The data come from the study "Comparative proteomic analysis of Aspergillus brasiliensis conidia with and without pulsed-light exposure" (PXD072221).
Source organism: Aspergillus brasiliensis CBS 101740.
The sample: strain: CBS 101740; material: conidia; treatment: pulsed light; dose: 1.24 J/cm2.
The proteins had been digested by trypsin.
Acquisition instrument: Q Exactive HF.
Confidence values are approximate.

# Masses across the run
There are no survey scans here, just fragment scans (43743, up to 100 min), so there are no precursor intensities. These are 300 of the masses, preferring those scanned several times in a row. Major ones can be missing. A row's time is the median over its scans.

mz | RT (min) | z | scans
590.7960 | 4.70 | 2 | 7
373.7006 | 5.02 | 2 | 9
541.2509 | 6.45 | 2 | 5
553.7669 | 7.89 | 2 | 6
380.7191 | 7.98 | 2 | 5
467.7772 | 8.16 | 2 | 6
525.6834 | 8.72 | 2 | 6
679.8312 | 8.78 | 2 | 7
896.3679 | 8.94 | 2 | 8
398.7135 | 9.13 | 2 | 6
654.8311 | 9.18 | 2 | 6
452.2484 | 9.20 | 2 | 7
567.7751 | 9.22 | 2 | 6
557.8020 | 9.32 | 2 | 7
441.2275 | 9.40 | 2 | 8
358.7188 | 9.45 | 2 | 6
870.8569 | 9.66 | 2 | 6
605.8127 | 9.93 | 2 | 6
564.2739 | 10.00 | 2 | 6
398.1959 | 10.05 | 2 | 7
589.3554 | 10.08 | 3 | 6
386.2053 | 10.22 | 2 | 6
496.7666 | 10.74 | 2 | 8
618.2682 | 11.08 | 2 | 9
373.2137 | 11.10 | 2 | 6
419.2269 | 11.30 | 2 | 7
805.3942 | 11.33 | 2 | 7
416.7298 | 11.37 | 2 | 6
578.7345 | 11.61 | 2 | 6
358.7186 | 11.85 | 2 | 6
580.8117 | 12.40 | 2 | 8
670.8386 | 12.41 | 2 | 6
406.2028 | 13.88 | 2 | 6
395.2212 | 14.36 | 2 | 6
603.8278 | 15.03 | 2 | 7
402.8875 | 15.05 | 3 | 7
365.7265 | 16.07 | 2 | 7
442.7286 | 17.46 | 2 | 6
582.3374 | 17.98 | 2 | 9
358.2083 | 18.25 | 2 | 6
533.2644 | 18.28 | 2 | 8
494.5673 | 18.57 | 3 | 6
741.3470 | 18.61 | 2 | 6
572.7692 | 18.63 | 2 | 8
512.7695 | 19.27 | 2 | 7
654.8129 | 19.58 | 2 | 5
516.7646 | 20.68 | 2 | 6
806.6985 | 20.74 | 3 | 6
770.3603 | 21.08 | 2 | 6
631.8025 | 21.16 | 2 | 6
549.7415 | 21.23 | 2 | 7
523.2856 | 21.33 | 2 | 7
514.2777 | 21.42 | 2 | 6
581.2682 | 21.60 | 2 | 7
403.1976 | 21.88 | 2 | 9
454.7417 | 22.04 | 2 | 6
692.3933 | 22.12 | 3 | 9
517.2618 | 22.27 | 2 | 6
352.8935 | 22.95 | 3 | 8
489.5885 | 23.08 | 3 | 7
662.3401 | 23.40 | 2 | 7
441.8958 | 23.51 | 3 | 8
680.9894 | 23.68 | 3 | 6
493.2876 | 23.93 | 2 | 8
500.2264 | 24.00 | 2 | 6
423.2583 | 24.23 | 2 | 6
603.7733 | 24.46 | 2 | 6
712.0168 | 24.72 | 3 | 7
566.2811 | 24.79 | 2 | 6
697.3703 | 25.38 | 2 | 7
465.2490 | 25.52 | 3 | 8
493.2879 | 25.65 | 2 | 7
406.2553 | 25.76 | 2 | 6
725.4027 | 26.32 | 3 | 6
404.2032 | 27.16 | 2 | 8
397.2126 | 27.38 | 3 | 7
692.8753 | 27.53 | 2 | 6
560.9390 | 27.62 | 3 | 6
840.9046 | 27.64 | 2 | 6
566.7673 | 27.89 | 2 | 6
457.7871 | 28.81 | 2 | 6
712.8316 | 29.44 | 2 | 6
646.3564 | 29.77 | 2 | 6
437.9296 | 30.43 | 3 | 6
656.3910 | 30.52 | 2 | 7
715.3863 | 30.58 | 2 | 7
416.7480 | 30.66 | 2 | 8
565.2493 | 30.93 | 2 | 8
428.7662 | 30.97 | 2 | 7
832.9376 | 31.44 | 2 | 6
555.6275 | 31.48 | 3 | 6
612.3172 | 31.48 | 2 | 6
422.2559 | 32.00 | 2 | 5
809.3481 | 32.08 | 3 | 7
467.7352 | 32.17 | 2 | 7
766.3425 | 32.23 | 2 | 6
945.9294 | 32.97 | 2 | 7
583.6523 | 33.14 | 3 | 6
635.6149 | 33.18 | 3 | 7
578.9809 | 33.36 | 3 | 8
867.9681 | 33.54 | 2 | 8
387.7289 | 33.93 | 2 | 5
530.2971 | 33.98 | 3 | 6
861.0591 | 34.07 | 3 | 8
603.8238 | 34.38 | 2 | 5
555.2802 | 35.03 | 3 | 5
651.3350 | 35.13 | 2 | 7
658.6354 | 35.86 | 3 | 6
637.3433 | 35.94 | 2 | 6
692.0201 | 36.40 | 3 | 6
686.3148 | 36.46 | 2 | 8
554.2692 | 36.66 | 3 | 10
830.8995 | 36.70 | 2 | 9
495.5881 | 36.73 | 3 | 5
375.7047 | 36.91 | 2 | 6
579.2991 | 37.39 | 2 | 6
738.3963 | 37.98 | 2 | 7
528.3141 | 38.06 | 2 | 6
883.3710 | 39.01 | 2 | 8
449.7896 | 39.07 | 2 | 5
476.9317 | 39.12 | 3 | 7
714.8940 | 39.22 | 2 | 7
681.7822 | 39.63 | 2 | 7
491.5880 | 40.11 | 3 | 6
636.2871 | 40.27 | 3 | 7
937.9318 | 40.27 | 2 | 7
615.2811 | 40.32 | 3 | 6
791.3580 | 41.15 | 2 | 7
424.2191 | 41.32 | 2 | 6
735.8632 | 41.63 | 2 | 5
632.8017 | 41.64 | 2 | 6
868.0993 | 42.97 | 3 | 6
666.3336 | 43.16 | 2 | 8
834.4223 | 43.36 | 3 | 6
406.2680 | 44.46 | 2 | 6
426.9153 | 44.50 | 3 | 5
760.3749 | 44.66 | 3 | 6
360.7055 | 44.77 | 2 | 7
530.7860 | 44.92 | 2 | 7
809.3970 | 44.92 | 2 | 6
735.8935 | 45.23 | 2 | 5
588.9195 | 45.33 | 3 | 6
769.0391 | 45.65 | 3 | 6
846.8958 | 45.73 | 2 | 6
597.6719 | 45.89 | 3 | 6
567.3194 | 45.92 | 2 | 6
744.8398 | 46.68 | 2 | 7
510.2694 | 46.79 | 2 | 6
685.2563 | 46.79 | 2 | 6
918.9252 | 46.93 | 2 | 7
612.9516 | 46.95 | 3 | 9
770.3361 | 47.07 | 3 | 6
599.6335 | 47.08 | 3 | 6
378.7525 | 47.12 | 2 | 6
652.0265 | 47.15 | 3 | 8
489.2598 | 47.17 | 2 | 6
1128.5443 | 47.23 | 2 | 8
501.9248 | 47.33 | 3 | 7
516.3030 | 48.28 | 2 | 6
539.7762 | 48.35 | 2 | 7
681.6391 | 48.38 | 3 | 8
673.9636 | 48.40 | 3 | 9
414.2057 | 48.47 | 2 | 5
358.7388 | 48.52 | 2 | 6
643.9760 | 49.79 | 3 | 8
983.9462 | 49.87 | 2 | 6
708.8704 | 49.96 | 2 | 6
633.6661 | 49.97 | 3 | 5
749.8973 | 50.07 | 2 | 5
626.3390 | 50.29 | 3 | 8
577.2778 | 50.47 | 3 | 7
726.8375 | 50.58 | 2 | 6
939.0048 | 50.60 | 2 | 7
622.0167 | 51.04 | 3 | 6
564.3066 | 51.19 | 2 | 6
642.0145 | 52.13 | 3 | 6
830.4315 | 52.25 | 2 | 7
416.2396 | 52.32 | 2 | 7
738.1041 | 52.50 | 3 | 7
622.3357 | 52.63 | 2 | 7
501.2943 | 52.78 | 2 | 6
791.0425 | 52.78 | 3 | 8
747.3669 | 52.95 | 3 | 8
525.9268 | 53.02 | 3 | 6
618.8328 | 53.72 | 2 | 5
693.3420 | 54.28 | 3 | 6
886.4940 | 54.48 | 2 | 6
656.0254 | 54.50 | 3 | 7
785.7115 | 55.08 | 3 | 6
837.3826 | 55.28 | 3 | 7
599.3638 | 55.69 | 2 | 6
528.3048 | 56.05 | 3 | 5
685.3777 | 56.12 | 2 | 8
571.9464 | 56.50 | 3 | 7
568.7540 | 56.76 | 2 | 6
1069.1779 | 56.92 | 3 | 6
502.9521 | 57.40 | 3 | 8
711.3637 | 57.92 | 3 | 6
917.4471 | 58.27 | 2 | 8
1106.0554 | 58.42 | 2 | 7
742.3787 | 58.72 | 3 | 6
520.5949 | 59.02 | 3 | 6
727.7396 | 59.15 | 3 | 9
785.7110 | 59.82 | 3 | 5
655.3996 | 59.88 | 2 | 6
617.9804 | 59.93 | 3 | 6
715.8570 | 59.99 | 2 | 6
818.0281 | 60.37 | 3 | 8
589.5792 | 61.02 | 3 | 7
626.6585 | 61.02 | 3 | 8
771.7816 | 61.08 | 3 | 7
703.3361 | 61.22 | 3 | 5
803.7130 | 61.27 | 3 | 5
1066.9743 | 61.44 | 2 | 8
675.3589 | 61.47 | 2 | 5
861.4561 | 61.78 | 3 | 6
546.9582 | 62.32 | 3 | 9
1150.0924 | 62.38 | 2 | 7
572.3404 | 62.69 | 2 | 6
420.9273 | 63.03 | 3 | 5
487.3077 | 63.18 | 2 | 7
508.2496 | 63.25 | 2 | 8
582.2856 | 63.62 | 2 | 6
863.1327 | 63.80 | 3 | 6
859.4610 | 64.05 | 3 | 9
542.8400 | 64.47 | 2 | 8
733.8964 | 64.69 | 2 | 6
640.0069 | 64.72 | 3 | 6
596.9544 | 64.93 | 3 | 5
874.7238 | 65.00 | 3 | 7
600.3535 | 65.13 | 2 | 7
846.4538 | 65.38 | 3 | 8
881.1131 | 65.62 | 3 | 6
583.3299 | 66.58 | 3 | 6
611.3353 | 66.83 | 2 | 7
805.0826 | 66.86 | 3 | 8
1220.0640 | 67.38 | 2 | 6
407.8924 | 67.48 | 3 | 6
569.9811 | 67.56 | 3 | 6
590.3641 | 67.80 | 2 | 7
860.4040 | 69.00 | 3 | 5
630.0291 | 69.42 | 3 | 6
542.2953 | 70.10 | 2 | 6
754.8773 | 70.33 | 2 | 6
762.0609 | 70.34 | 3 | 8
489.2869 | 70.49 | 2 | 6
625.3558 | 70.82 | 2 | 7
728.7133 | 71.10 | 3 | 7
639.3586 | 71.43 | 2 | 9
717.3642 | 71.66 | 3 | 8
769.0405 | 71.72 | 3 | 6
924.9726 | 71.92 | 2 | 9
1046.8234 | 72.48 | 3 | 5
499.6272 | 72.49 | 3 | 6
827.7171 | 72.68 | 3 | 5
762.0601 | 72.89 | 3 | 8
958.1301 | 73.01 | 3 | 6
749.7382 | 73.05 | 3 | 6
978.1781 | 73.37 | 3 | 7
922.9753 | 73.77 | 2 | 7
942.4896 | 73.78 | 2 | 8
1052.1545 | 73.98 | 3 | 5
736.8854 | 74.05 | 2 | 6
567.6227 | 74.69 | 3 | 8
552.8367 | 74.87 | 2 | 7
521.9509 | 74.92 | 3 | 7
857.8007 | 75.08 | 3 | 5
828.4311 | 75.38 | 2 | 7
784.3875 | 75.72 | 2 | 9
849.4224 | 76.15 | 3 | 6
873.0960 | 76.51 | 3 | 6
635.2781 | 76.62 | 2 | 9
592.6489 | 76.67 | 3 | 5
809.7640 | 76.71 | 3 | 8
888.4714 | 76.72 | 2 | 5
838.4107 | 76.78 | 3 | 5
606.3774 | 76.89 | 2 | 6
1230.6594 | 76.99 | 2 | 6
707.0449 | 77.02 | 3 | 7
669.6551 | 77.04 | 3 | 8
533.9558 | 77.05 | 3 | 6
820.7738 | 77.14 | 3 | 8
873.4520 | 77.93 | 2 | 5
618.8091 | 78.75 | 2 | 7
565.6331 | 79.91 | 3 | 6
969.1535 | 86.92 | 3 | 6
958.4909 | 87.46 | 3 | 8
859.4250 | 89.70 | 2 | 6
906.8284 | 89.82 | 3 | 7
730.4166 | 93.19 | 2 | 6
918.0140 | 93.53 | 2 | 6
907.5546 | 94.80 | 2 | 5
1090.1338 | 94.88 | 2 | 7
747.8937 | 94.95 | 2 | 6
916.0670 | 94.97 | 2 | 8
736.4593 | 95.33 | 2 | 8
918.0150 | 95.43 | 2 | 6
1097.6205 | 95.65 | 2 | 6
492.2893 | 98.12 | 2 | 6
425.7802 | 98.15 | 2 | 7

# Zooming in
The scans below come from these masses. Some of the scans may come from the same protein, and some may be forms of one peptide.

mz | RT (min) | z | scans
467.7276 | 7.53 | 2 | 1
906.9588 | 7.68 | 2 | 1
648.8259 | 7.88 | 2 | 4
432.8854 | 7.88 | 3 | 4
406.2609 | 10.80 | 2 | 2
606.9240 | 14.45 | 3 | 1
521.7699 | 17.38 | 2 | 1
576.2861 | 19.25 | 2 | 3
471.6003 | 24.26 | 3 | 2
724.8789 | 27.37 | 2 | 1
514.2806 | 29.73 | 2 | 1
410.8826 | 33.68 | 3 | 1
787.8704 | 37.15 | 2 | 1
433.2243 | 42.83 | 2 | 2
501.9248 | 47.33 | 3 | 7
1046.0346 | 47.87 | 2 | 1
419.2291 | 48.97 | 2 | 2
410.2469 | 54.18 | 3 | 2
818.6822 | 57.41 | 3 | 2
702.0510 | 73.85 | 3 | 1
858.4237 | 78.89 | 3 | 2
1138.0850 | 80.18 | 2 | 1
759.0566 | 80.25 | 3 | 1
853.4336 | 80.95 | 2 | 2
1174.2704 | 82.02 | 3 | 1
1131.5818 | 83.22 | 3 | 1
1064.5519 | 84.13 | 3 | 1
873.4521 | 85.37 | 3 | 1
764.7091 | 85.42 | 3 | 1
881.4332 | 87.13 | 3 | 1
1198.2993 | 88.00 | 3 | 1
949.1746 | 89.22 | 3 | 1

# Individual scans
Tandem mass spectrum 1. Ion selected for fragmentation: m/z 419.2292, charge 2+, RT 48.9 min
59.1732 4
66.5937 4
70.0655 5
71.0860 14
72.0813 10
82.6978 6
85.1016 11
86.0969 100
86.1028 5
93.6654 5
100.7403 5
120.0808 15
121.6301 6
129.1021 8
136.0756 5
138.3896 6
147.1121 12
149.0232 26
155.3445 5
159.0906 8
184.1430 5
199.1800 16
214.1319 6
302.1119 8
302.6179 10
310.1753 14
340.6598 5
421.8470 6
Candidate: unknown

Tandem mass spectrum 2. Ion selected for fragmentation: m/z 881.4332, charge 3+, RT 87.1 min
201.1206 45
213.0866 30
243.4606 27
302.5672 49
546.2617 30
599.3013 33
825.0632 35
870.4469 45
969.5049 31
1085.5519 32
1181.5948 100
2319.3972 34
Candidate: TVFAM(ox)PETTIGFFPDVGGSFFLSR selected as M+3
Assignment confidence: 60%
Could also be: other [40%]
Marked peaks:
201.1206 45 b2
213.0866 30 internal PD
243.4606 27 ?
302.5672 49 ?
546.2617 30 ?
599.3013 33 internal PETTIG
825.0632 35 ?
870.4469 45 y8
969.5049 31 y9
1085.5519 32 ?
1181.5948 100 y11
2319.3972 34 ?

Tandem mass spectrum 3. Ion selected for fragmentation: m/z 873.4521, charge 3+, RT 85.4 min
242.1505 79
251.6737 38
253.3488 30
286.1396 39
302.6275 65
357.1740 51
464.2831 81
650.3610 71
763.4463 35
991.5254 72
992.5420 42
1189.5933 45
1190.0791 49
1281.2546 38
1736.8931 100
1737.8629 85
Candidate: LQDAVFAHPTFAESLNNLWGFLK
Assignment confidence: 90%
Marked peaks:
242.1505 79 b2
251.6737 38 ?
253.3488 30 ?
286.1396 39 internal DAV
302.6275 65 ?
357.1740 51 b3
464.2831 81 y4
650.3610 71 y5
763.4463 35 y6
991.5254 72 y8
992.5420 42 ?
1189.5933 45 ?
1190.0791 49 ?
1281.2546 38 ?
1736.8931 100 y15
1737.8629 85 ?

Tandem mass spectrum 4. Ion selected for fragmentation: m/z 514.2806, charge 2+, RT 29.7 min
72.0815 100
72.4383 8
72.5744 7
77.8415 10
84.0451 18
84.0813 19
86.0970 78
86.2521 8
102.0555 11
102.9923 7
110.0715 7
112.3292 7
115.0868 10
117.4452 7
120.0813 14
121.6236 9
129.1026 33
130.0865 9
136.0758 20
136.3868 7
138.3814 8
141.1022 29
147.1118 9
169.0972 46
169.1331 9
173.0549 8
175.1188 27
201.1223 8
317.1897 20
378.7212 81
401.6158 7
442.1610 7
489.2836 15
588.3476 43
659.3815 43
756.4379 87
Candidate: GDVPAVNSIR
Assignment confidence: 99%
Marked peaks:
72.0815 100 Imm-V
72.4383 8 ?
72.5744 7 ?
77.8415 10 ?
84.0451 18 ?
84.0813 19 ?
86.0970 78 Imm-L/I
86.2521 8 ?
102.0555 11 ?
102.9923 7 ?
110.0715 7 ?
112.3292 7 ?
115.0868 10 ?
117.4452 7 ?
120.0813 14 ?
121.6236 9 ?
129.1026 33 ?
130.0865 9 ?
136.0758 20 ?
136.3868 7 ?
138.3814 8 ?
141.1022 29 internal PA-CO
147.1118 9 ?
169.0972 46 internal PA
169.1331 9 ?
173.0549 8 b2
175.1188 27 y1
201.1223 8 internal SI
317.1897 20 ?
378.7212 81 y7^2
401.6158 7 ?
442.1610 7 ?
489.2836 15 y4
588.3476 43 y5
659.3815 43 y6
756.4379 87 y7

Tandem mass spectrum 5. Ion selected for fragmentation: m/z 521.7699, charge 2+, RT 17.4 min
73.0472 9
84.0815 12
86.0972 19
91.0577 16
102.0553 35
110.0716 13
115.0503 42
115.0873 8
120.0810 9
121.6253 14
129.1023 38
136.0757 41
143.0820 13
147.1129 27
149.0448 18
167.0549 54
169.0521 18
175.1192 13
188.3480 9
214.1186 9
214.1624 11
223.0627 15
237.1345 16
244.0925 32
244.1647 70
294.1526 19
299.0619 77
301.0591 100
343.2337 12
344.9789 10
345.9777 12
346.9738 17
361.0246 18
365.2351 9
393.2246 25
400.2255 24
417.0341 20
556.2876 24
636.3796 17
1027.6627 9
Candidate: GGEYGVHVPK
Assignment confidence: 99%
Marked peaks:
73.0472 9 ?
84.0815 12 Imm-K-NH3
86.0972 19 ?
91.0577 16 ?
102.0553 35 Imm-E
110.0716 13 Imm-H
115.0503 42 b2
115.0873 8 ?
120.0810 9 ?
121.6253 14 ?
129.1023 38 y1-H2O
136.0757 41 Imm-Y
143.0820 13 ?
147.1129 27 y1
149.0448 18 ?
167.0549 54 ?
169.0521 18 ?
175.1192 13 ?
188.3480 9 ?
214.1186 9 ?
214.1624 11 ?
223.0627 15 ?
237.1345 16 ?
244.0925 32 b3
244.1647 70 y2
294.1526 19 ?
299.0619 77 ?
301.0591 100 ?
343.2337 12 y3
344.9789 10 ?
345.9777 12 ?
346.9738 17 ?
361.0246 18 ?
365.2351 9 ?
393.2246 25 internal GVHV
400.2255 24 y7^2
417.0341 20 ?
556.2876 24 ?
636.3796 17 y6
1027.6627 9 ?

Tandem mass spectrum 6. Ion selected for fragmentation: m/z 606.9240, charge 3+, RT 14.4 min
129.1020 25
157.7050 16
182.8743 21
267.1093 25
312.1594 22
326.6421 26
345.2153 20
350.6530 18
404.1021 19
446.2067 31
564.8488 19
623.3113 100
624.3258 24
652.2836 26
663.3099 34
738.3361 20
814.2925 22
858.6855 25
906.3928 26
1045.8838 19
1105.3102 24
Candidate: EHIGGC(cam)C(cam)VNEGC(cam)TPTK
Assignment confidence: 90%
Marked peaks:
129.1020 25 y1-H2O
157.7050 16 ?
182.8743 21 ?
267.1093 25 b2
312.1594 22 ?
326.6421 26 ?
345.2153 20 y3
350.6530 18 ?
404.1021 19 ?
446.2067 31 ?
564.8488 19 ?
623.3113 100 ?
624.3258 24 ?
652.2836 26 ?
663.3099 34 y6
738.3361 20 ?
814.2925 22 b7
858.6855 25 ?
906.3928 26 y8
1045.8838 19 ?
1105.3102 24 ?

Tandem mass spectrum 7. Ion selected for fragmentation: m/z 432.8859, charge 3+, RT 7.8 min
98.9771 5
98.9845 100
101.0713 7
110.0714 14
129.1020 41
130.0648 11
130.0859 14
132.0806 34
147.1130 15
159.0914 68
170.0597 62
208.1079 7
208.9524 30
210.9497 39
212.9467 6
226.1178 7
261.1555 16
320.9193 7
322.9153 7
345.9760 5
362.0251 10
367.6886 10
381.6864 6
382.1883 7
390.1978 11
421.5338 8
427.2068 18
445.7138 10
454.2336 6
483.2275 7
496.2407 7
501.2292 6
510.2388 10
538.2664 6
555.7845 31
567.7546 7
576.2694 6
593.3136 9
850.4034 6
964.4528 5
Candidate: WADRLHQENK
Assignment confidence: 90%
Marked peaks:
98.9771 5 ?
98.9845 100 ?
101.0713 7 Imm-Q
110.0714 14 Imm-H
129.1020 41 y1-H2O
130.0648 11 ?
130.0859 14 y1-NH3
132.0806 34 ?
147.1130 15 y1
159.0914 68 Imm-W
170.0597 62 ?
208.1079 7 ?
208.9524 30 ?
210.9497 39 ?
212.9467 6 ?
226.1178 7 ?
261.1555 16 y2
320.9193 7 ?
322.9153 7 ?
345.9760 5 ?
362.0251 10 ?
367.6886 10 ?
381.6864 6 b6-NH3^2
382.1883 7 ?
390.1978 11 y3
421.5338 8 ?
427.2068 18 precursor-NH3^3
445.7138 10 b7-NH3^2
454.2336 6 b7^2
483.2275 7 ?
496.2407 7 ?
501.2292 6 y4-NH3
510.2388 10 b8-NH3^2
538.2664 6 ?
555.7845 31 y9^2
567.7546 7 ?
576.2694 6 ?
593.3136 9 ?
850.4034 6 ?
964.4528 5 ?

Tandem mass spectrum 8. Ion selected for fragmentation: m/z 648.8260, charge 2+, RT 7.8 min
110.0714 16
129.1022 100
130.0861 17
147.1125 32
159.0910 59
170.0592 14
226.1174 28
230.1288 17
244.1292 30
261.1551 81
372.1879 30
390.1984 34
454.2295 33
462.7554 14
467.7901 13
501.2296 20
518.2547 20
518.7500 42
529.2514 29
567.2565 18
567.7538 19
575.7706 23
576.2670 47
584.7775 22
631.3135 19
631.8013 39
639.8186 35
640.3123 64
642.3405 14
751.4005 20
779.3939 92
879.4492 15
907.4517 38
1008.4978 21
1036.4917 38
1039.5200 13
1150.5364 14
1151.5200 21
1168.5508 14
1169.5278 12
Same neutral mass as scan 7, at another charge and at about the same time. Shared peaks include scan 7's b7^2, y1, y2 and y3.
Candidate: WADRLHQENK
Assignment confidence: 99%
Marked peaks:
110.0714 16 Imm-H
129.1022 100 y1-H2O
130.0861 17 y1-NH3
147.1125 32 y1
159.0910 59 Imm-W
170.0592 14 ?
226.1174 28 ?
230.1288 17 a2
244.1292 30 y2-NH3
261.1551 81 y2
372.1879 30 y3-H2O
390.1984 34 y3
454.2295 33 b7^2
462.7554 14 y7^2
467.7901 13 ?
501.2296 20 y4-NH3
518.2547 20 y4
518.7500 42 b8^2
529.2514 29 b4
567.2565 18 b9-NH3^2
567.7538 19 b9-NH3^2 M+1
575.7706 23 b9^2
576.2670 47 ?
584.7775 22 ?
631.3135 19 ?
631.8013 39 ?
639.8186 35 precursor-H2O^2
640.3123 64 precursor-NH3^2
642.3405 14 b5
751.4005 20 a6
779.3939 92 b6
879.4492 15 ?
907.4517 38 b7
1008.4978 21 a8
1036.4917 38 b8
1039.5200 13 y8
1150.5364 14 b9
1151.5200 21 ?
1168.5508 14 ?
1169.5278 12 ?

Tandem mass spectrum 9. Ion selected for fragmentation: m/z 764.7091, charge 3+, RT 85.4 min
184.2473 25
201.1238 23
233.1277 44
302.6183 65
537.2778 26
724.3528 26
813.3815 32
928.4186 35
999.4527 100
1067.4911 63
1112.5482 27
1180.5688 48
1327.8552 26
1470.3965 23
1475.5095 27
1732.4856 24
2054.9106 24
Candidate: ISVGTEHIDDIIADFEQSFR
Assignment confidence: 90%
Marked peaks:
184.2473 25 ?
201.1238 23 b2
233.1277 44 ?
302.6183 65 ?
537.2778 26 y4
724.3528 26 b7
813.3815 32 y6
928.4186 35 y7
999.4527 100 y8
1067.4911 63 b10
1112.5482 27 y9
1180.5688 48 b11
1327.8552 26 ?
1470.3965 23 ?
1475.5095 27 ?
1732.4856 24 ?
2054.9106 24 ?

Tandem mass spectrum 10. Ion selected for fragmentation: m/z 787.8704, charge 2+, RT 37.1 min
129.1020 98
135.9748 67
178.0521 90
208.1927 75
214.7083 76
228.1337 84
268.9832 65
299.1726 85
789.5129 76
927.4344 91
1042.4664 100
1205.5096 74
Candidate: VQAAYDSLNYDTSK
Assignment confidence: 90%
Marked peaks:
129.1020 98 y1-H2O
135.9748 67 ?
178.0521 90 ?
208.1927 75 ?
214.7083 76 ?
228.1337 84 b2
268.9832 65 ?
299.1726 85 b3
789.5129 76 ?
927.4344 91 y8
1042.4664 100 y9
1205.5096 74 y10

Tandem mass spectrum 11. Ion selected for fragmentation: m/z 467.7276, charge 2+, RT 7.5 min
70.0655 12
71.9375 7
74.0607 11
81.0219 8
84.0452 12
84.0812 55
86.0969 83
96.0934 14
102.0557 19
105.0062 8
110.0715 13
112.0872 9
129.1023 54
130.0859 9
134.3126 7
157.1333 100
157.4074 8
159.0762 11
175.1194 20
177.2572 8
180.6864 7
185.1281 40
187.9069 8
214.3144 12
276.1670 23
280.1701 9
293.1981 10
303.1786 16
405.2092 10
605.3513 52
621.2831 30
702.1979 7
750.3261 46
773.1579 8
Candidate: ALETDETR
Assignment confidence: 99%
Marked peaks:
70.0655 12 ?
71.9375 7 ?
74.0607 11 Imm-T
81.0219 8 ?
84.0452 12 Imm-E-H2O
84.0812 55 ?
86.0969 83 Imm-L/I
96.0934 14 ?
102.0557 19 Imm-E
105.0062 8 ?
110.0715 13 ?
112.0872 9 Imm-R-NH3
129.1023 54 ?
130.0859 9 ?
134.3126 7 ?
157.1333 100 a2
157.4074 8 ?
159.0762 11 ?
175.1194 20 y1
177.2572 8 ?
180.6864 7 ?
185.1281 40 b2
187.9069 8 ?
214.3144 12 ?
276.1670 23 y2
280.1701 9 ?
293.1981 10 ?
303.1786 16 ?
405.2092 10 y3
605.3513 52 ?
621.2831 30 y5
702.1979 7 ?
750.3261 46 y6
773.1579 8 ?

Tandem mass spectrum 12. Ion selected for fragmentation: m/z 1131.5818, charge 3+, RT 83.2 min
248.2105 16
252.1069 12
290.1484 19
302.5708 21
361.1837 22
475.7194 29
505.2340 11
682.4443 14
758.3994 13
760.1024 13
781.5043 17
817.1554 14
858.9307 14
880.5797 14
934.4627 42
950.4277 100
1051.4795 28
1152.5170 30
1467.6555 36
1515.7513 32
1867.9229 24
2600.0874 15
Candidate: AFAAVLEFLEQDSTPGVVVSTSDHETGGLSVAR selected as M+3
Assignment confidence: 55%
Could also be: other [45%]
Marked peaks:
248.2105 16 ?
252.1069 12 ?
290.1484 19 b3
302.5708 21 ?
361.1837 22 b4
475.7194 29 ?
505.2340 11 ?
682.4443 14 ?
758.3994 13 ?
760.1024 13 ?
781.5043 17 ?
817.1554 14 ?
858.9307 14 ?
880.5797 14 ?
934.4627 42 y19^2
950.4277 100 ?
1051.4795 28 ?
1152.5170 30 ?
1467.6555 36 ?
1515.7513 32 y15
1867.9229 24 y19
2600.0874 15 ?

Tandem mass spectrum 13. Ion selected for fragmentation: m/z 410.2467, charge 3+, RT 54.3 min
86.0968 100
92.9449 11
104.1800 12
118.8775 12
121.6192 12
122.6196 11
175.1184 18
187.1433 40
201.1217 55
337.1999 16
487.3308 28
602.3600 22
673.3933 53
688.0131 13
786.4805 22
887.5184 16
Candidate: IDITIADALKR
Assignment confidence: 99%
Marked peaks:
86.0968 100 Imm-L/I
92.9449 11 ?
104.1800 12 ?
118.8775 12 ?
121.6192 12 ?
122.6196 11 ?
175.1184 18 y1
187.1433 40 ?
201.1217 55 a2
337.1999 16 y6^2
487.3308 28 y4
602.3600 22 y5
673.3933 53 y6
688.0131 13 ?
786.4805 22 y7
887.5184 16 y8

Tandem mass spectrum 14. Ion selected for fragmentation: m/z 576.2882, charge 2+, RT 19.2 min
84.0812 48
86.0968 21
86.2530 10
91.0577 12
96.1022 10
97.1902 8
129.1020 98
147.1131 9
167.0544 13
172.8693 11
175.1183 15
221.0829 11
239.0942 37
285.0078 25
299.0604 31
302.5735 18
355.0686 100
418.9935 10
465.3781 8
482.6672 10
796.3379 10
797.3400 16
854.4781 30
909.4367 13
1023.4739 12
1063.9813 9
Candidate: KNLETDFER
Assignment confidence: 90%
Marked peaks:
84.0812 48 Imm-K-NH3
86.0968 21 Imm-L/I
86.2530 10 ?
91.0577 12 ?
96.1022 10 ?
97.1902 8 ?
129.1020 98 ?
147.1131 9 ?
167.0544 13 ?
172.8693 11 ?
175.1183 15 y1
221.0829 11 ?
239.0942 37 ?
285.0078 25 ?
299.0604 31 ?
302.5735 18 ?
355.0686 100 ?
418.9935 10 ?
465.3781 8 ?
482.6672 10 ?
796.3379 10 y6
797.3400 16 ?
854.4781 30 ?
909.4367 13 y7
1023.4739 12 y8
1063.9813 9 ?

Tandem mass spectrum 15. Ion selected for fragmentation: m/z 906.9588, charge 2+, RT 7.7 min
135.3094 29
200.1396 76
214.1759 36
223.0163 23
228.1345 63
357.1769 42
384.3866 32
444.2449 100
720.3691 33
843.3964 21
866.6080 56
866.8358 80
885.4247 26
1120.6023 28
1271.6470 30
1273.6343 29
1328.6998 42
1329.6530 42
Candidate: NLEQGPTGSTQQKPAEK
Assignment confidence: 90%
Marked peaks:
135.3094 29 ?
200.1396 76 a2
214.1759 36 ?
223.0163 23 ?
228.1345 63 b2
357.1769 42 b3
384.3866 32 ?
444.2449 100 y4
720.3691 33 ?
843.3964 21 ?
866.6080 56 ?
866.8358 80 ?
885.4247 26 ?
1120.6023 28 ?
1271.6470 30 ?
1273.6343 29 ?
1328.6998 42 ?
1329.6530 42 ?

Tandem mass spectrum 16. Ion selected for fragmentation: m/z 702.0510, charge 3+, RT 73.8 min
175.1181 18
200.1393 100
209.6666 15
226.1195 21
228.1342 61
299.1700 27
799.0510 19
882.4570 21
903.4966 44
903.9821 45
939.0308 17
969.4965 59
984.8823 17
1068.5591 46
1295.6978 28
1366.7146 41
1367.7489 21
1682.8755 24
Candidate: NIAPQTLANLVSSSLYEKR
Assignment confidence: 90%
Marked peaks:
175.1181 18 y1
200.1393 100 a2
209.6666 15 ?
226.1195 21 internal PQ
228.1342 61 b2
299.1700 27 b3
799.0510 19 ?
882.4570 21 y7
903.4966 44 y16^2
903.9821 45 ?
939.0308 17 ?
969.4965 59 y8
984.8823 17 ?
1068.5591 46 y9
1295.6978 28 y11
1366.7146 41 y12
1367.7489 21 ?
1682.8755 24 ?

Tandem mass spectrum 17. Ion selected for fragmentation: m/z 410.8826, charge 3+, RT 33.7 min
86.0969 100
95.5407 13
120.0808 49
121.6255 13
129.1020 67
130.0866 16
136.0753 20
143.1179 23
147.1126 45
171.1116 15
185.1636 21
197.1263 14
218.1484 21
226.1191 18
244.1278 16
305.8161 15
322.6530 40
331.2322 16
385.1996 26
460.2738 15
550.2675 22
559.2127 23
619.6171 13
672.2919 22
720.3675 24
Candidate: GDDRDLVELAK
Assignment confidence: 99%
Marked peaks:
86.0969 100 Imm-L/I
95.5407 13 ?
120.0808 49 ?
121.6255 13 ?
129.1020 67 y1-H2O
130.0866 16 y1-NH3
136.0753 20 ?
143.1179 23 ?
147.1126 45 y1
171.1116 15 ?
185.1636 21 ?
197.1263 14 ?
218.1484 21 y2
226.1191 18 ?
244.1278 16 ?
305.8161 15 ?
322.6530 40 ?
331.2322 16 y3
385.1996 26 ?
460.2738 15 y4
550.2675 22 ?
559.2127 23 b5
619.6171 13 ?
672.2919 22 b6
720.3675 24 ?

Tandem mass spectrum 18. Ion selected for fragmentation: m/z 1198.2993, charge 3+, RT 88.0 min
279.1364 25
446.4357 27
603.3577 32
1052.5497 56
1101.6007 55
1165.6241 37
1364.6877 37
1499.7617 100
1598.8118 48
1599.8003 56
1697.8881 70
Candidate: VLDSTSIM(ox)ELGEVPGHLVVVGGGYIGVEFGQLFR selected as M+2
Assignment confidence: 45%
Could also be: VLDSTSIMELGEVP(ox)GHLVVVGGGYIGVEFGQLFR selected as M+2 [10%]; other [45%]
Marked peaks, assuming the first:
279.1364 25 ?
446.4357 27 ?
603.3577 32 internal PGHLVV
1052.5497 56 y9
1101.6007 55 ?
1165.6241 37 y10
1364.6877 37 ?
1499.7617 100 y14
1598.8118 48 y15
1599.8003 56 ?
1697.8881 70 y16

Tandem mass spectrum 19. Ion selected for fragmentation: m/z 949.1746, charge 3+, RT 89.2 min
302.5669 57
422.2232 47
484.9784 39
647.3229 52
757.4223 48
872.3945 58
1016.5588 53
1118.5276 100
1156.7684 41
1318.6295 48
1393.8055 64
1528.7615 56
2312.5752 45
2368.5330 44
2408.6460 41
Candidate: ALVQLSYAIGVAEPLSIFVETYGTSSK selected as M+2
Assignment confidence: 60%
Could also be: other [40%]
Marked peaks:
302.5669 57 ?
422.2232 47 y4
484.9784 39 ?
647.3229 52 ?
757.4223 48 b7-H2O
872.3945 58 y8
1016.5588 53 b10
1118.5276 100 y10
1156.7684 41 ?
1318.6295 48 y12
1393.8055 64 ?
1528.7615 56 y14
2312.5752 45 ?
2368.5330 44 ?
2408.6460 41 ?

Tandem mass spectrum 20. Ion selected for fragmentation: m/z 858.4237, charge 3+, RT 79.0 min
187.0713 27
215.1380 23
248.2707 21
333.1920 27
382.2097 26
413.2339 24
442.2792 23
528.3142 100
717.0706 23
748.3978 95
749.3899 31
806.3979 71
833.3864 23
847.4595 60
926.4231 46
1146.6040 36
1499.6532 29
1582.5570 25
Candidate: AKGDNDPLDVC(cam)EIGELVGYPGQVK
Assignment confidence: 60%
Could also be: other [40%]
Marked peaks:
187.0713 27 internal GE
215.1380 23 ?
248.2707 21 ?
333.1920 27 ?
382.2097 26 internal PGQV
413.2339 24 ?
442.2792 23 ?
528.3142 100 y5
717.0706 23 ?
748.3978 95 y7
749.3899 31 ?
806.3979 71 ?
833.3864 23 ?
847.4595 60 y8
926.4231 46 b9
1146.6040 36 y11
1499.6532 29 ?
1582.5570 25 ?

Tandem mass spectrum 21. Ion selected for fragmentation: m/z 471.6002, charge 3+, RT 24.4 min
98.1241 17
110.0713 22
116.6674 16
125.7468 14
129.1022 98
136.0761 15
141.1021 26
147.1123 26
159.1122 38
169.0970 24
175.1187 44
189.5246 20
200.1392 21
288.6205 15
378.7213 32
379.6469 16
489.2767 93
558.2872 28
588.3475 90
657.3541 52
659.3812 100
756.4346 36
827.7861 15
Relative to scan 4, this peptide measures about 385.23 Da heavier. Shared peaks include scan 4's y1, y4, y5, y6, y7 and y7^2. Shifted by that mass: scan 4's b2 to 558.2872 (b6 here).
Candidate: SVAKGDVPAVNSIR
Assignment confidence: 90%
Marked peaks:
98.1241 17 ?
110.0713 22 ?
116.6674 16 ?
125.7468 14 ?
129.1022 98 ?
136.0761 15 ?
141.1021 26 ?
147.1123 26 ?
159.1122 38 a2
169.0970 24 b2-H2O
175.1187 44 y1
189.5246 20 ?
200.1392 21 internal AK
288.6205 15 ?
378.7213 32 y7^2
379.6469 16 ?
489.2767 93 y4
558.2872 28 b6
588.3475 90 y5
657.3541 52 b7
659.3812 100 y6
756.4346 36 y7
827.7861 15 ?

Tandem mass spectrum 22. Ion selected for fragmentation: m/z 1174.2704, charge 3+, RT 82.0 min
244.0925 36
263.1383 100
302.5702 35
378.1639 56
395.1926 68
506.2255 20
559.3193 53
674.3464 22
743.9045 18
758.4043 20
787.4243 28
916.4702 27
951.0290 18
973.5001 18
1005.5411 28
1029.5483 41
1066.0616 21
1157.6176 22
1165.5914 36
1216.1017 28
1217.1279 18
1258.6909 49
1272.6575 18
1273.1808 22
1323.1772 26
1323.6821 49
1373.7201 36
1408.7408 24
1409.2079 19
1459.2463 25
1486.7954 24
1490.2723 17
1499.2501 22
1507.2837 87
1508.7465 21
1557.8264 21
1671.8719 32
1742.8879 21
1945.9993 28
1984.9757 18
Candidate: unidentified

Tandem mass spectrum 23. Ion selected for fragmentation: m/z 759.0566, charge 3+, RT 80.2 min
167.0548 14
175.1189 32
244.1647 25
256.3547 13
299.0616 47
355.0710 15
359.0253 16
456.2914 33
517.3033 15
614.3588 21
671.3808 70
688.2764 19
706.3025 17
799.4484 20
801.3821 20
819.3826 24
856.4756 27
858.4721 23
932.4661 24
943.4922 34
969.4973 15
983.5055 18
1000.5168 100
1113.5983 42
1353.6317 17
Candidate: (ac)-STPTQYDTIIIGSGQGGTPLAR
Assignment confidence: 90%
Marked peaks:
167.0548 14 ?
175.1189 32 y1
244.1647 25 ?
256.3547 13 ?
299.0616 47 ?
355.0710 15 ?
359.0253 16 ?
456.2914 33 y4
517.3033 15 ?
614.3588 21 y6
671.3808 70 y7
688.2764 19 ?
706.3025 17 internal PTQYDT
799.4484 20 y8
801.3821 20 ?
819.3826 24 ?
856.4756 27 ?
858.4721 23 ?
932.4661 24 ?
943.4922 34 y10
969.4973 15 ?
983.5055 18 ?
1000.5168 100 y11
1113.5983 42 y12
1353.6317 17 ?

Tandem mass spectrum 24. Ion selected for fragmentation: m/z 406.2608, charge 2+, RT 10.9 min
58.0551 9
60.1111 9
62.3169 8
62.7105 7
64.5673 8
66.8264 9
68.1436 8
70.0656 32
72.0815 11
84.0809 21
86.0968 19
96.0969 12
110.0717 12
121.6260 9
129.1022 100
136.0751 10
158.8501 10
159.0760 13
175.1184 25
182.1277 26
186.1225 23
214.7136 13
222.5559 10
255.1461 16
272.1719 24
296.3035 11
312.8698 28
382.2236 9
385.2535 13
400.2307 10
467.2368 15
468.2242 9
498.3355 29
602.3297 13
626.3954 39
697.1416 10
Candidate: GKQLLPR
Assignment confidence: 99%
Marked peaks:
58.0551 9 ?
60.1111 9 ?
62.3169 8 ?
62.7105 7 ?
64.5673 8 ?
66.8264 9 ?
68.1436 8 ?
70.0656 32 Imm-P
72.0815 11 ?
84.0809 21 Imm-K-NH3
86.0968 19 Imm-L/I
96.0969 12 ?
110.0717 12 ?
121.6260 9 ?
129.1022 100 ?
136.0751 10 ?
158.8501 10 ?
159.0760 13 ?
175.1184 25 y1
182.1277 26 ?
186.1225 23 b2
214.7136 13 ?
222.5559 10 ?
255.1461 16 y2-NH3
272.1719 24 y2
296.3035 11 ?
312.8698 28 ?
382.2236 9 ?
385.2535 13 y3
400.2307 10 ?
467.2368 15 ?
468.2242 9 ?
498.3355 29 y4
602.3297 13 ?
626.3954 39 y5
697.1416 10 ?

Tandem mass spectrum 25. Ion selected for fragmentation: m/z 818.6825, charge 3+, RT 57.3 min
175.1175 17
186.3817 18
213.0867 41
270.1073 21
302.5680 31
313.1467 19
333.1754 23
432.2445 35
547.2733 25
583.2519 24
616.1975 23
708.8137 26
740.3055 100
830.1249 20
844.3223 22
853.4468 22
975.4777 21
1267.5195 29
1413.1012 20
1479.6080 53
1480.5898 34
Candidate: not identified

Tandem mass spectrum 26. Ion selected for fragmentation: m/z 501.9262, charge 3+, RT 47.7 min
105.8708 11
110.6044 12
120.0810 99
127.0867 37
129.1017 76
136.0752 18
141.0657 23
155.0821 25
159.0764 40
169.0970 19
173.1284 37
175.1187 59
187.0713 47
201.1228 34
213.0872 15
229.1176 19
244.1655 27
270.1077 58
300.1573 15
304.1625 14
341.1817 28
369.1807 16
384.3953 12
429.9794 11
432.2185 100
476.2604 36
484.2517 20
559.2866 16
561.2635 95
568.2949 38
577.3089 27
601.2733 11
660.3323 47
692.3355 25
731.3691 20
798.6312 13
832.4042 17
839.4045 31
Candidate: GEISIATTAVEGAER
Assignment confidence: 99%
Marked peaks:
105.8708 11 ?
110.6044 12 ?
120.0810 99 ?
127.0867 37 ?
129.1017 76 ?
136.0752 18 ?
141.0657 23 ?
155.0821 25 ?
159.0764 40 a2
169.0970 19 ?
173.1284 37 ?
175.1187 59 y1
187.0713 47 b2
201.1228 34 ?
213.0872 15 ?
229.1176 19 ?
244.1655 27 ?
270.1077 58 ?
300.1573 15 b3
304.1625 14 y2
341.1817 28 ?
369.1807 16 b4-H2O
384.3953 12 ?
429.9794 11 ?
432.2185 100 y4
476.2604 36 ?
484.2517 20 ?
559.2866 16 ?
561.2635 95 y5
568.2949 38 ?
577.3089 27 ?
601.2733 11 ?
660.3323 47 y6
692.3355 25 ?
731.3691 20 y7
798.6312 13 ?
832.4042 17 y8
839.4045 31 ?

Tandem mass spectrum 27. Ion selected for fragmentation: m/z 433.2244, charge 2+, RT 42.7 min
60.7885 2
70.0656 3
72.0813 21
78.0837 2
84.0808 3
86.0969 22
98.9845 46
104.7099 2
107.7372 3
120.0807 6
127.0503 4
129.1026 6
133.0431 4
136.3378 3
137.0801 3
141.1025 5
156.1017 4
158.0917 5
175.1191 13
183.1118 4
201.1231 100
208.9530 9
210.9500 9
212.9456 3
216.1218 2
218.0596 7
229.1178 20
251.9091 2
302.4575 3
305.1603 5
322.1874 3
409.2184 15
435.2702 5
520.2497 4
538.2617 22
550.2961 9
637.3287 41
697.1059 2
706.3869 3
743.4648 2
Candidate: DIVESFR
Assignment confidence: 99%
Marked peaks:
60.7885 2 ?
70.0656 3 ?
72.0813 21 Imm-V
78.0837 2 ?
84.0808 3 ?
86.0969 22 Imm-L/I
98.9845 46 ?
104.7099 2 ?
107.7372 3 ?
120.0807 6 Imm-F
127.0503 4 ?
129.1026 6 ?
133.0431 4 ?
136.3378 3 ?
137.0801 3 ?
141.1025 5 ?
156.1017 4 ?
158.0917 5 y1-NH3
175.1191 13 y1
183.1118 4 ?
201.1231 100 a2
208.9530 9 ?
210.9500 9 ?
212.9456 3 ?
216.1218 2 ?
218.0596 7 ?
229.1178 20 b2
251.9091 2 ?
302.4575 3 ?
305.1603 5 y2-NH3
322.1874 3 y2
409.2184 15 y3
435.2702 5 ?
520.2497 4 y4-H2O
538.2617 22 y4
550.2961 9 ?
637.3287 41 y5
697.1059 2 ?
706.3869 3 ?
743.4648 2 ?

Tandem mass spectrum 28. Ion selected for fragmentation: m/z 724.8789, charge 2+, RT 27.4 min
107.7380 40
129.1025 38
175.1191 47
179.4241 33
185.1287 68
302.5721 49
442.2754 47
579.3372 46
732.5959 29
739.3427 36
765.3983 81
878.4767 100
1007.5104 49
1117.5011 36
Candidate: IAEQEIGEHPLGR
Assignment confidence: 99%
Marked peaks:
107.7380 40 ?
129.1025 38 ?
175.1191 47 y1
179.4241 33 ?
185.1287 68 b2
302.5721 49 ?
442.2754 47 y4
579.3372 46 y5
732.5959 29 ?
739.3427 36 ?
765.3983 81 y7
878.4767 100 y8
1007.5104 49 y9
1117.5011 36 ?

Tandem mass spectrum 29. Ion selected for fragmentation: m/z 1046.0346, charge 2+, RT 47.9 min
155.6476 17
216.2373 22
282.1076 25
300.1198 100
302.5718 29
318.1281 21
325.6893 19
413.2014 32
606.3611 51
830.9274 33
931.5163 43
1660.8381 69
Candidate: (ac)-SSTIPTTSGGTQPLDPYKAK
Assignment confidence: 60%
Could also be: other [40%]
Marked peaks:
155.6476 17 ?
216.2373 22 ?
282.1076 25 ?
300.1198 100 b3-H2O
302.5718 29 ?
318.1281 21 b3
325.6893 19 ?
413.2014 32 b4-H2O
606.3611 51 y5
830.9274 33 y16^2
931.5163 43 y8
1660.8381 69 y16

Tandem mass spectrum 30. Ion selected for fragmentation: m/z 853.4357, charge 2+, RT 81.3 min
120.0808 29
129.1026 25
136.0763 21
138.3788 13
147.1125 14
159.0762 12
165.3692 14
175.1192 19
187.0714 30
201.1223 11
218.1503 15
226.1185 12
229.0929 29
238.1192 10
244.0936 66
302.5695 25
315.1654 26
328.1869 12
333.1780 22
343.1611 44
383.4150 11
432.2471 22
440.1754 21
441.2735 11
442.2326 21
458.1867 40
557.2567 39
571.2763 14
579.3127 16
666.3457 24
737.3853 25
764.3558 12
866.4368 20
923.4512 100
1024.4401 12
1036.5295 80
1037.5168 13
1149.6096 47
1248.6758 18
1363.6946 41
Candidate: DAGVDVIIGEASFVDAK
Assignment confidence: 99%
Marked peaks:
120.0808 29 Imm-F
129.1026 25 y1-H2O
136.0763 21 ?
138.3788 13 ?
147.1125 14 y1
159.0762 12 a2
165.3692 14 ?
175.1192 19 ?
187.0714 30 b2
201.1223 11 y2-NH3
218.1503 15 y2
226.1185 12 ?
229.0929 29 ?
238.1192 10 ?
244.0936 66 b3
302.5695 25 ?
315.1654 26 y3-H2O
328.1869 12 internal DVI
333.1780 22 y3
343.1611 44 b4
383.4150 11 ?
432.2471 22 y4
440.1754 21 b5-H2O
441.2735 11 internal DVII
442.2326 21 ?
458.1867 40 b5
557.2567 39 b6
571.2763 14 ?
579.3127 16 y5
666.3457 24 y6
737.3853 25 y7
764.3558 12 ?
866.4368 20 y8
923.4512 100 y9
1024.4401 12 ?
1036.5295 80 y10
1037.5168 13 ?
1149.6096 47 y11
1248.6758 18 y12
1363.6946 41 y13

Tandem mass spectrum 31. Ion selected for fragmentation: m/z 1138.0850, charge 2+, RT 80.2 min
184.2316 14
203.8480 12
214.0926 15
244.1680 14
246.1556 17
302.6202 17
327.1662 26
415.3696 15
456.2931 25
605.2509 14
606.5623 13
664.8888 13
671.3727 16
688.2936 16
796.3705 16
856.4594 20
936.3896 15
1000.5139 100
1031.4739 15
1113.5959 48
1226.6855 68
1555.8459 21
Same neutral mass as scan 23, at another charge and at about the same time. The peaks in common include scan 23's y4, y7, y11 and y12.
Candidate: (ac)-STPTQYDTIIIGSGQGGTPLAR
Assignment confidence: 90%
Marked peaks:
184.2316 14 ?
203.8480 12 ?
214.0926 15 ?
244.1680 14 ?
246.1556 17 y2
302.6202 17 ?
327.1662 26 internal PTQ
415.3696 15 ?
456.2931 25 y4
605.2509 14 internal PTQYD
606.5623 13 ?
664.8888 13 ?
671.3727 16 y7
688.2936 16 ?
796.3705 16 ?
856.4594 20 y9
936.3896 15 b8
1000.5139 100 y11
1031.4739 15 b9-H2O
1113.5959 48 y12
1226.6855 68 y13
1555.8459 21 y16

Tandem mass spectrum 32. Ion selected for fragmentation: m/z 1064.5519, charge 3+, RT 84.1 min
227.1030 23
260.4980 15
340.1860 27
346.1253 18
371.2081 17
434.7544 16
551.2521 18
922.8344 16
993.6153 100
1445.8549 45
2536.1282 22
Candidate: LGAGDQGIM(ox)FGYATDETPELLPLTVVLSHK selected as M+3
Assignment confidence: 60%
Could also be: other [40%]
Marked peaks:
227.1030 23 internal PE
260.4980 15 ?
340.1860 27 internal PEL
346.1253 18 internal TDE
371.2081 17 y3
434.7544 16 ?
551.2521 18 ?
922.8344 16 ?
993.6153 100 y9
1445.8549 45 y13
2536.1282 22 ?

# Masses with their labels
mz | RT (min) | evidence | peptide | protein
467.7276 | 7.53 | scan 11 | ALETDETR | FAD/NAD(P)-binding domain-containing protein (A0A1L9UDZ1)
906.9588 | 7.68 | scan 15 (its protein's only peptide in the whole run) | NLEQGPTGSTQQKPAEK | FK506-binding protein (A0A1L9V1Y0) (rests on one peptide)
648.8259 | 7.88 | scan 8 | WADRLHQENK | Aspergillus nuclease S(1) (A0A1L9V2S2)
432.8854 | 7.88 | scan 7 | WADRLHQENK | Aspergillus nuclease S(1) (A0A1L9V2S2)
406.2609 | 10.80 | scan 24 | GKQLLPR | FAD/NAD(P)-binding domain-containing protein (A0A1L9UDZ1)
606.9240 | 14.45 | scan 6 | EHIGGC(cam)C(cam)VNEGC(cam)TPTK | FAD/NAD(P)-binding domain-containing protein (A0A1L9UDZ1)
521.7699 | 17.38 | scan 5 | GGEYGVHVPK | FAD/NAD(P)-binding domain-containing protein (A0A1L9UDZ1)
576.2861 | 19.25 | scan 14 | KNLETDFER | Uncharacterized protein (A0A1L9URU5)
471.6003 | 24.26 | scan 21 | SVAKGDVPAVNSIR | General stress protein FMN-binding split barrel domain-containing protein (A0A1L9UP40)
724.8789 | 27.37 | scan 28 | IAEQEIGEHPLGR | Alkaline phosphatase (A0A1L9UM83)
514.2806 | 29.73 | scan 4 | GDVPAVNSIR | General stress protein FMN-binding split barrel domain-containing protein (A0A1L9UP40)
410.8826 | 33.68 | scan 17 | GDDRDLVELAK | Alkaline phosphatase (A0A1L9UM83)
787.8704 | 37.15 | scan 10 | VQAAYDSLNYDTSK | Uncharacterized protein (A0A1L9UBI7)
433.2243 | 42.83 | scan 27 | DIVESFR | FAD/NAD(P)-binding domain-containing protein (A0A1L9UDZ1)
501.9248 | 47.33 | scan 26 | GEISIATTAVEGAER | Inorganic pyrophosphatase (A0A1L9UVQ2)
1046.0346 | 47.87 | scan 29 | (ac)-SSTIPTTSGGTQPLDPYKAK (uncertain) | General stress protein FMN-binding split barrel domain-containing protein (A0A1L9UP40), if the peptide is right
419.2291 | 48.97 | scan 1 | not assigned | -
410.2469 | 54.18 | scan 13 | IDITIADALKR | Probable threonine--tRNA ligase, cytoplasmic (A0A1L9USN9)
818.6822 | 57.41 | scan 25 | not assigned | -
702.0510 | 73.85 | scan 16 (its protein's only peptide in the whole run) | NIAPQTLANLVSSSLYEKR | Proteasome subunit beta (A0A1L9UI90) (rests on one peptide)
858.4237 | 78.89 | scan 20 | AKGDNDPLDVC(cam)EIGELVGYPGQVK (uncertain) | Inorganic pyrophosphatase (A0A1L9UVQ2), if the peptide is right
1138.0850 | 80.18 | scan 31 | (ac)-STPTQYDTIIIGSGQGGTPLAR | FAD/NAD(P)-binding domain-containing protein (A0A1L9UDZ1)
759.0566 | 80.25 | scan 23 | (ac)-STPTQYDTIIIGSGQGGTPLAR | FAD/NAD(P)-binding domain-containing protein (A0A1L9UDZ1)
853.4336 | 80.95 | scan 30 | DAGVDVIIGEASFVDAK | FAD/NAD(P)-binding domain-containing protein (A0A1L9UDZ1)
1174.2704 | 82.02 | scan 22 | not assigned | -
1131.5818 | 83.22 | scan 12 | AFAAVLEFLEQDSTPGVVVSTSDHETGGLSVAR selected as M+3 (uncertain) | Alkaline phosphatase (A0A1L9UM83), if the peptide is right
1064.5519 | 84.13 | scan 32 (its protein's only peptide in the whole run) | LGAGDQGIM(ox)FGYATDETPELLPLTVVLSHK selected as M+3 (uncertain) | S-adenosylmethionine synthase (A0A1L9UQK8), if the peptide is right (rests on one peptide)
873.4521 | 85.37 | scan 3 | LQDAVFAHPTFAESLNNLWGFLK | FAD/NAD(P)-binding domain-containing protein (A0A1L9UDZ1)
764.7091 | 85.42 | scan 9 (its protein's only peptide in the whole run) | ISVGTEHIDDIIADFEQSFR | O-acetylhomoserine (Thiol)-lyase (A0A1L9UCD5) (rests on one peptide)
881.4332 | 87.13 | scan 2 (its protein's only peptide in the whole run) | TVFAM(ox)PETTIGFFPDVGGSFFLSR selected as M+3 (uncertain) | 3-hydroxyisobutyryl-CoA hydrolase (A0A1L9V097), if the peptide is right (rests on one peptide)
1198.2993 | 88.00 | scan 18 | VLDSTSIM(ox)ELGEVPGHLVVVGGGYIGVEFGQLFR selected as M+2 (only a guess) | FAD/NAD(P)-binding domain-containing protein (A0A1L9UDZ1), if the peptide is right
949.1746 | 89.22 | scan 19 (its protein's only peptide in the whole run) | ALVQLSYAIGVAEPLSIFVETYGTSSK selected as M+2 (uncertain) | S-adenosylmethionine synthase (A0A1L9UQK8), if the peptide is right (rests on one peptide)

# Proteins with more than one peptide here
- Scans 3, 5, 6, 11, 23, 24, 27, 30 and 31: 8 peptides of FAD/NAD(P)-binding domain-containing protein (ASPBRDRAFT_56657, A0A1L9UDZ1). These scans cover residues 2-23, 38-53, 68-77, 103-109, 118-134, 223-229, 412-419 and 463-485 of its 485 residues. Scan 18 may belong here too.
- Scans 4 and 21: 2 peptides of General stress protein FMN-binding split barrel domain-containing protein (ASPBRDRAFT_28729, A0A1L9UP40). These scans cover residues 182-195 of its 211 residues. Scan 29 may belong here too.
- Scans 17 and 28: 2 peptides of Alkaline phosphatase (ASPBRDRAFT_195460, A0A1L9UM83). These scans cover residues 216-228 and 252-262 of its 595 residues. Scan 12 may belong here too.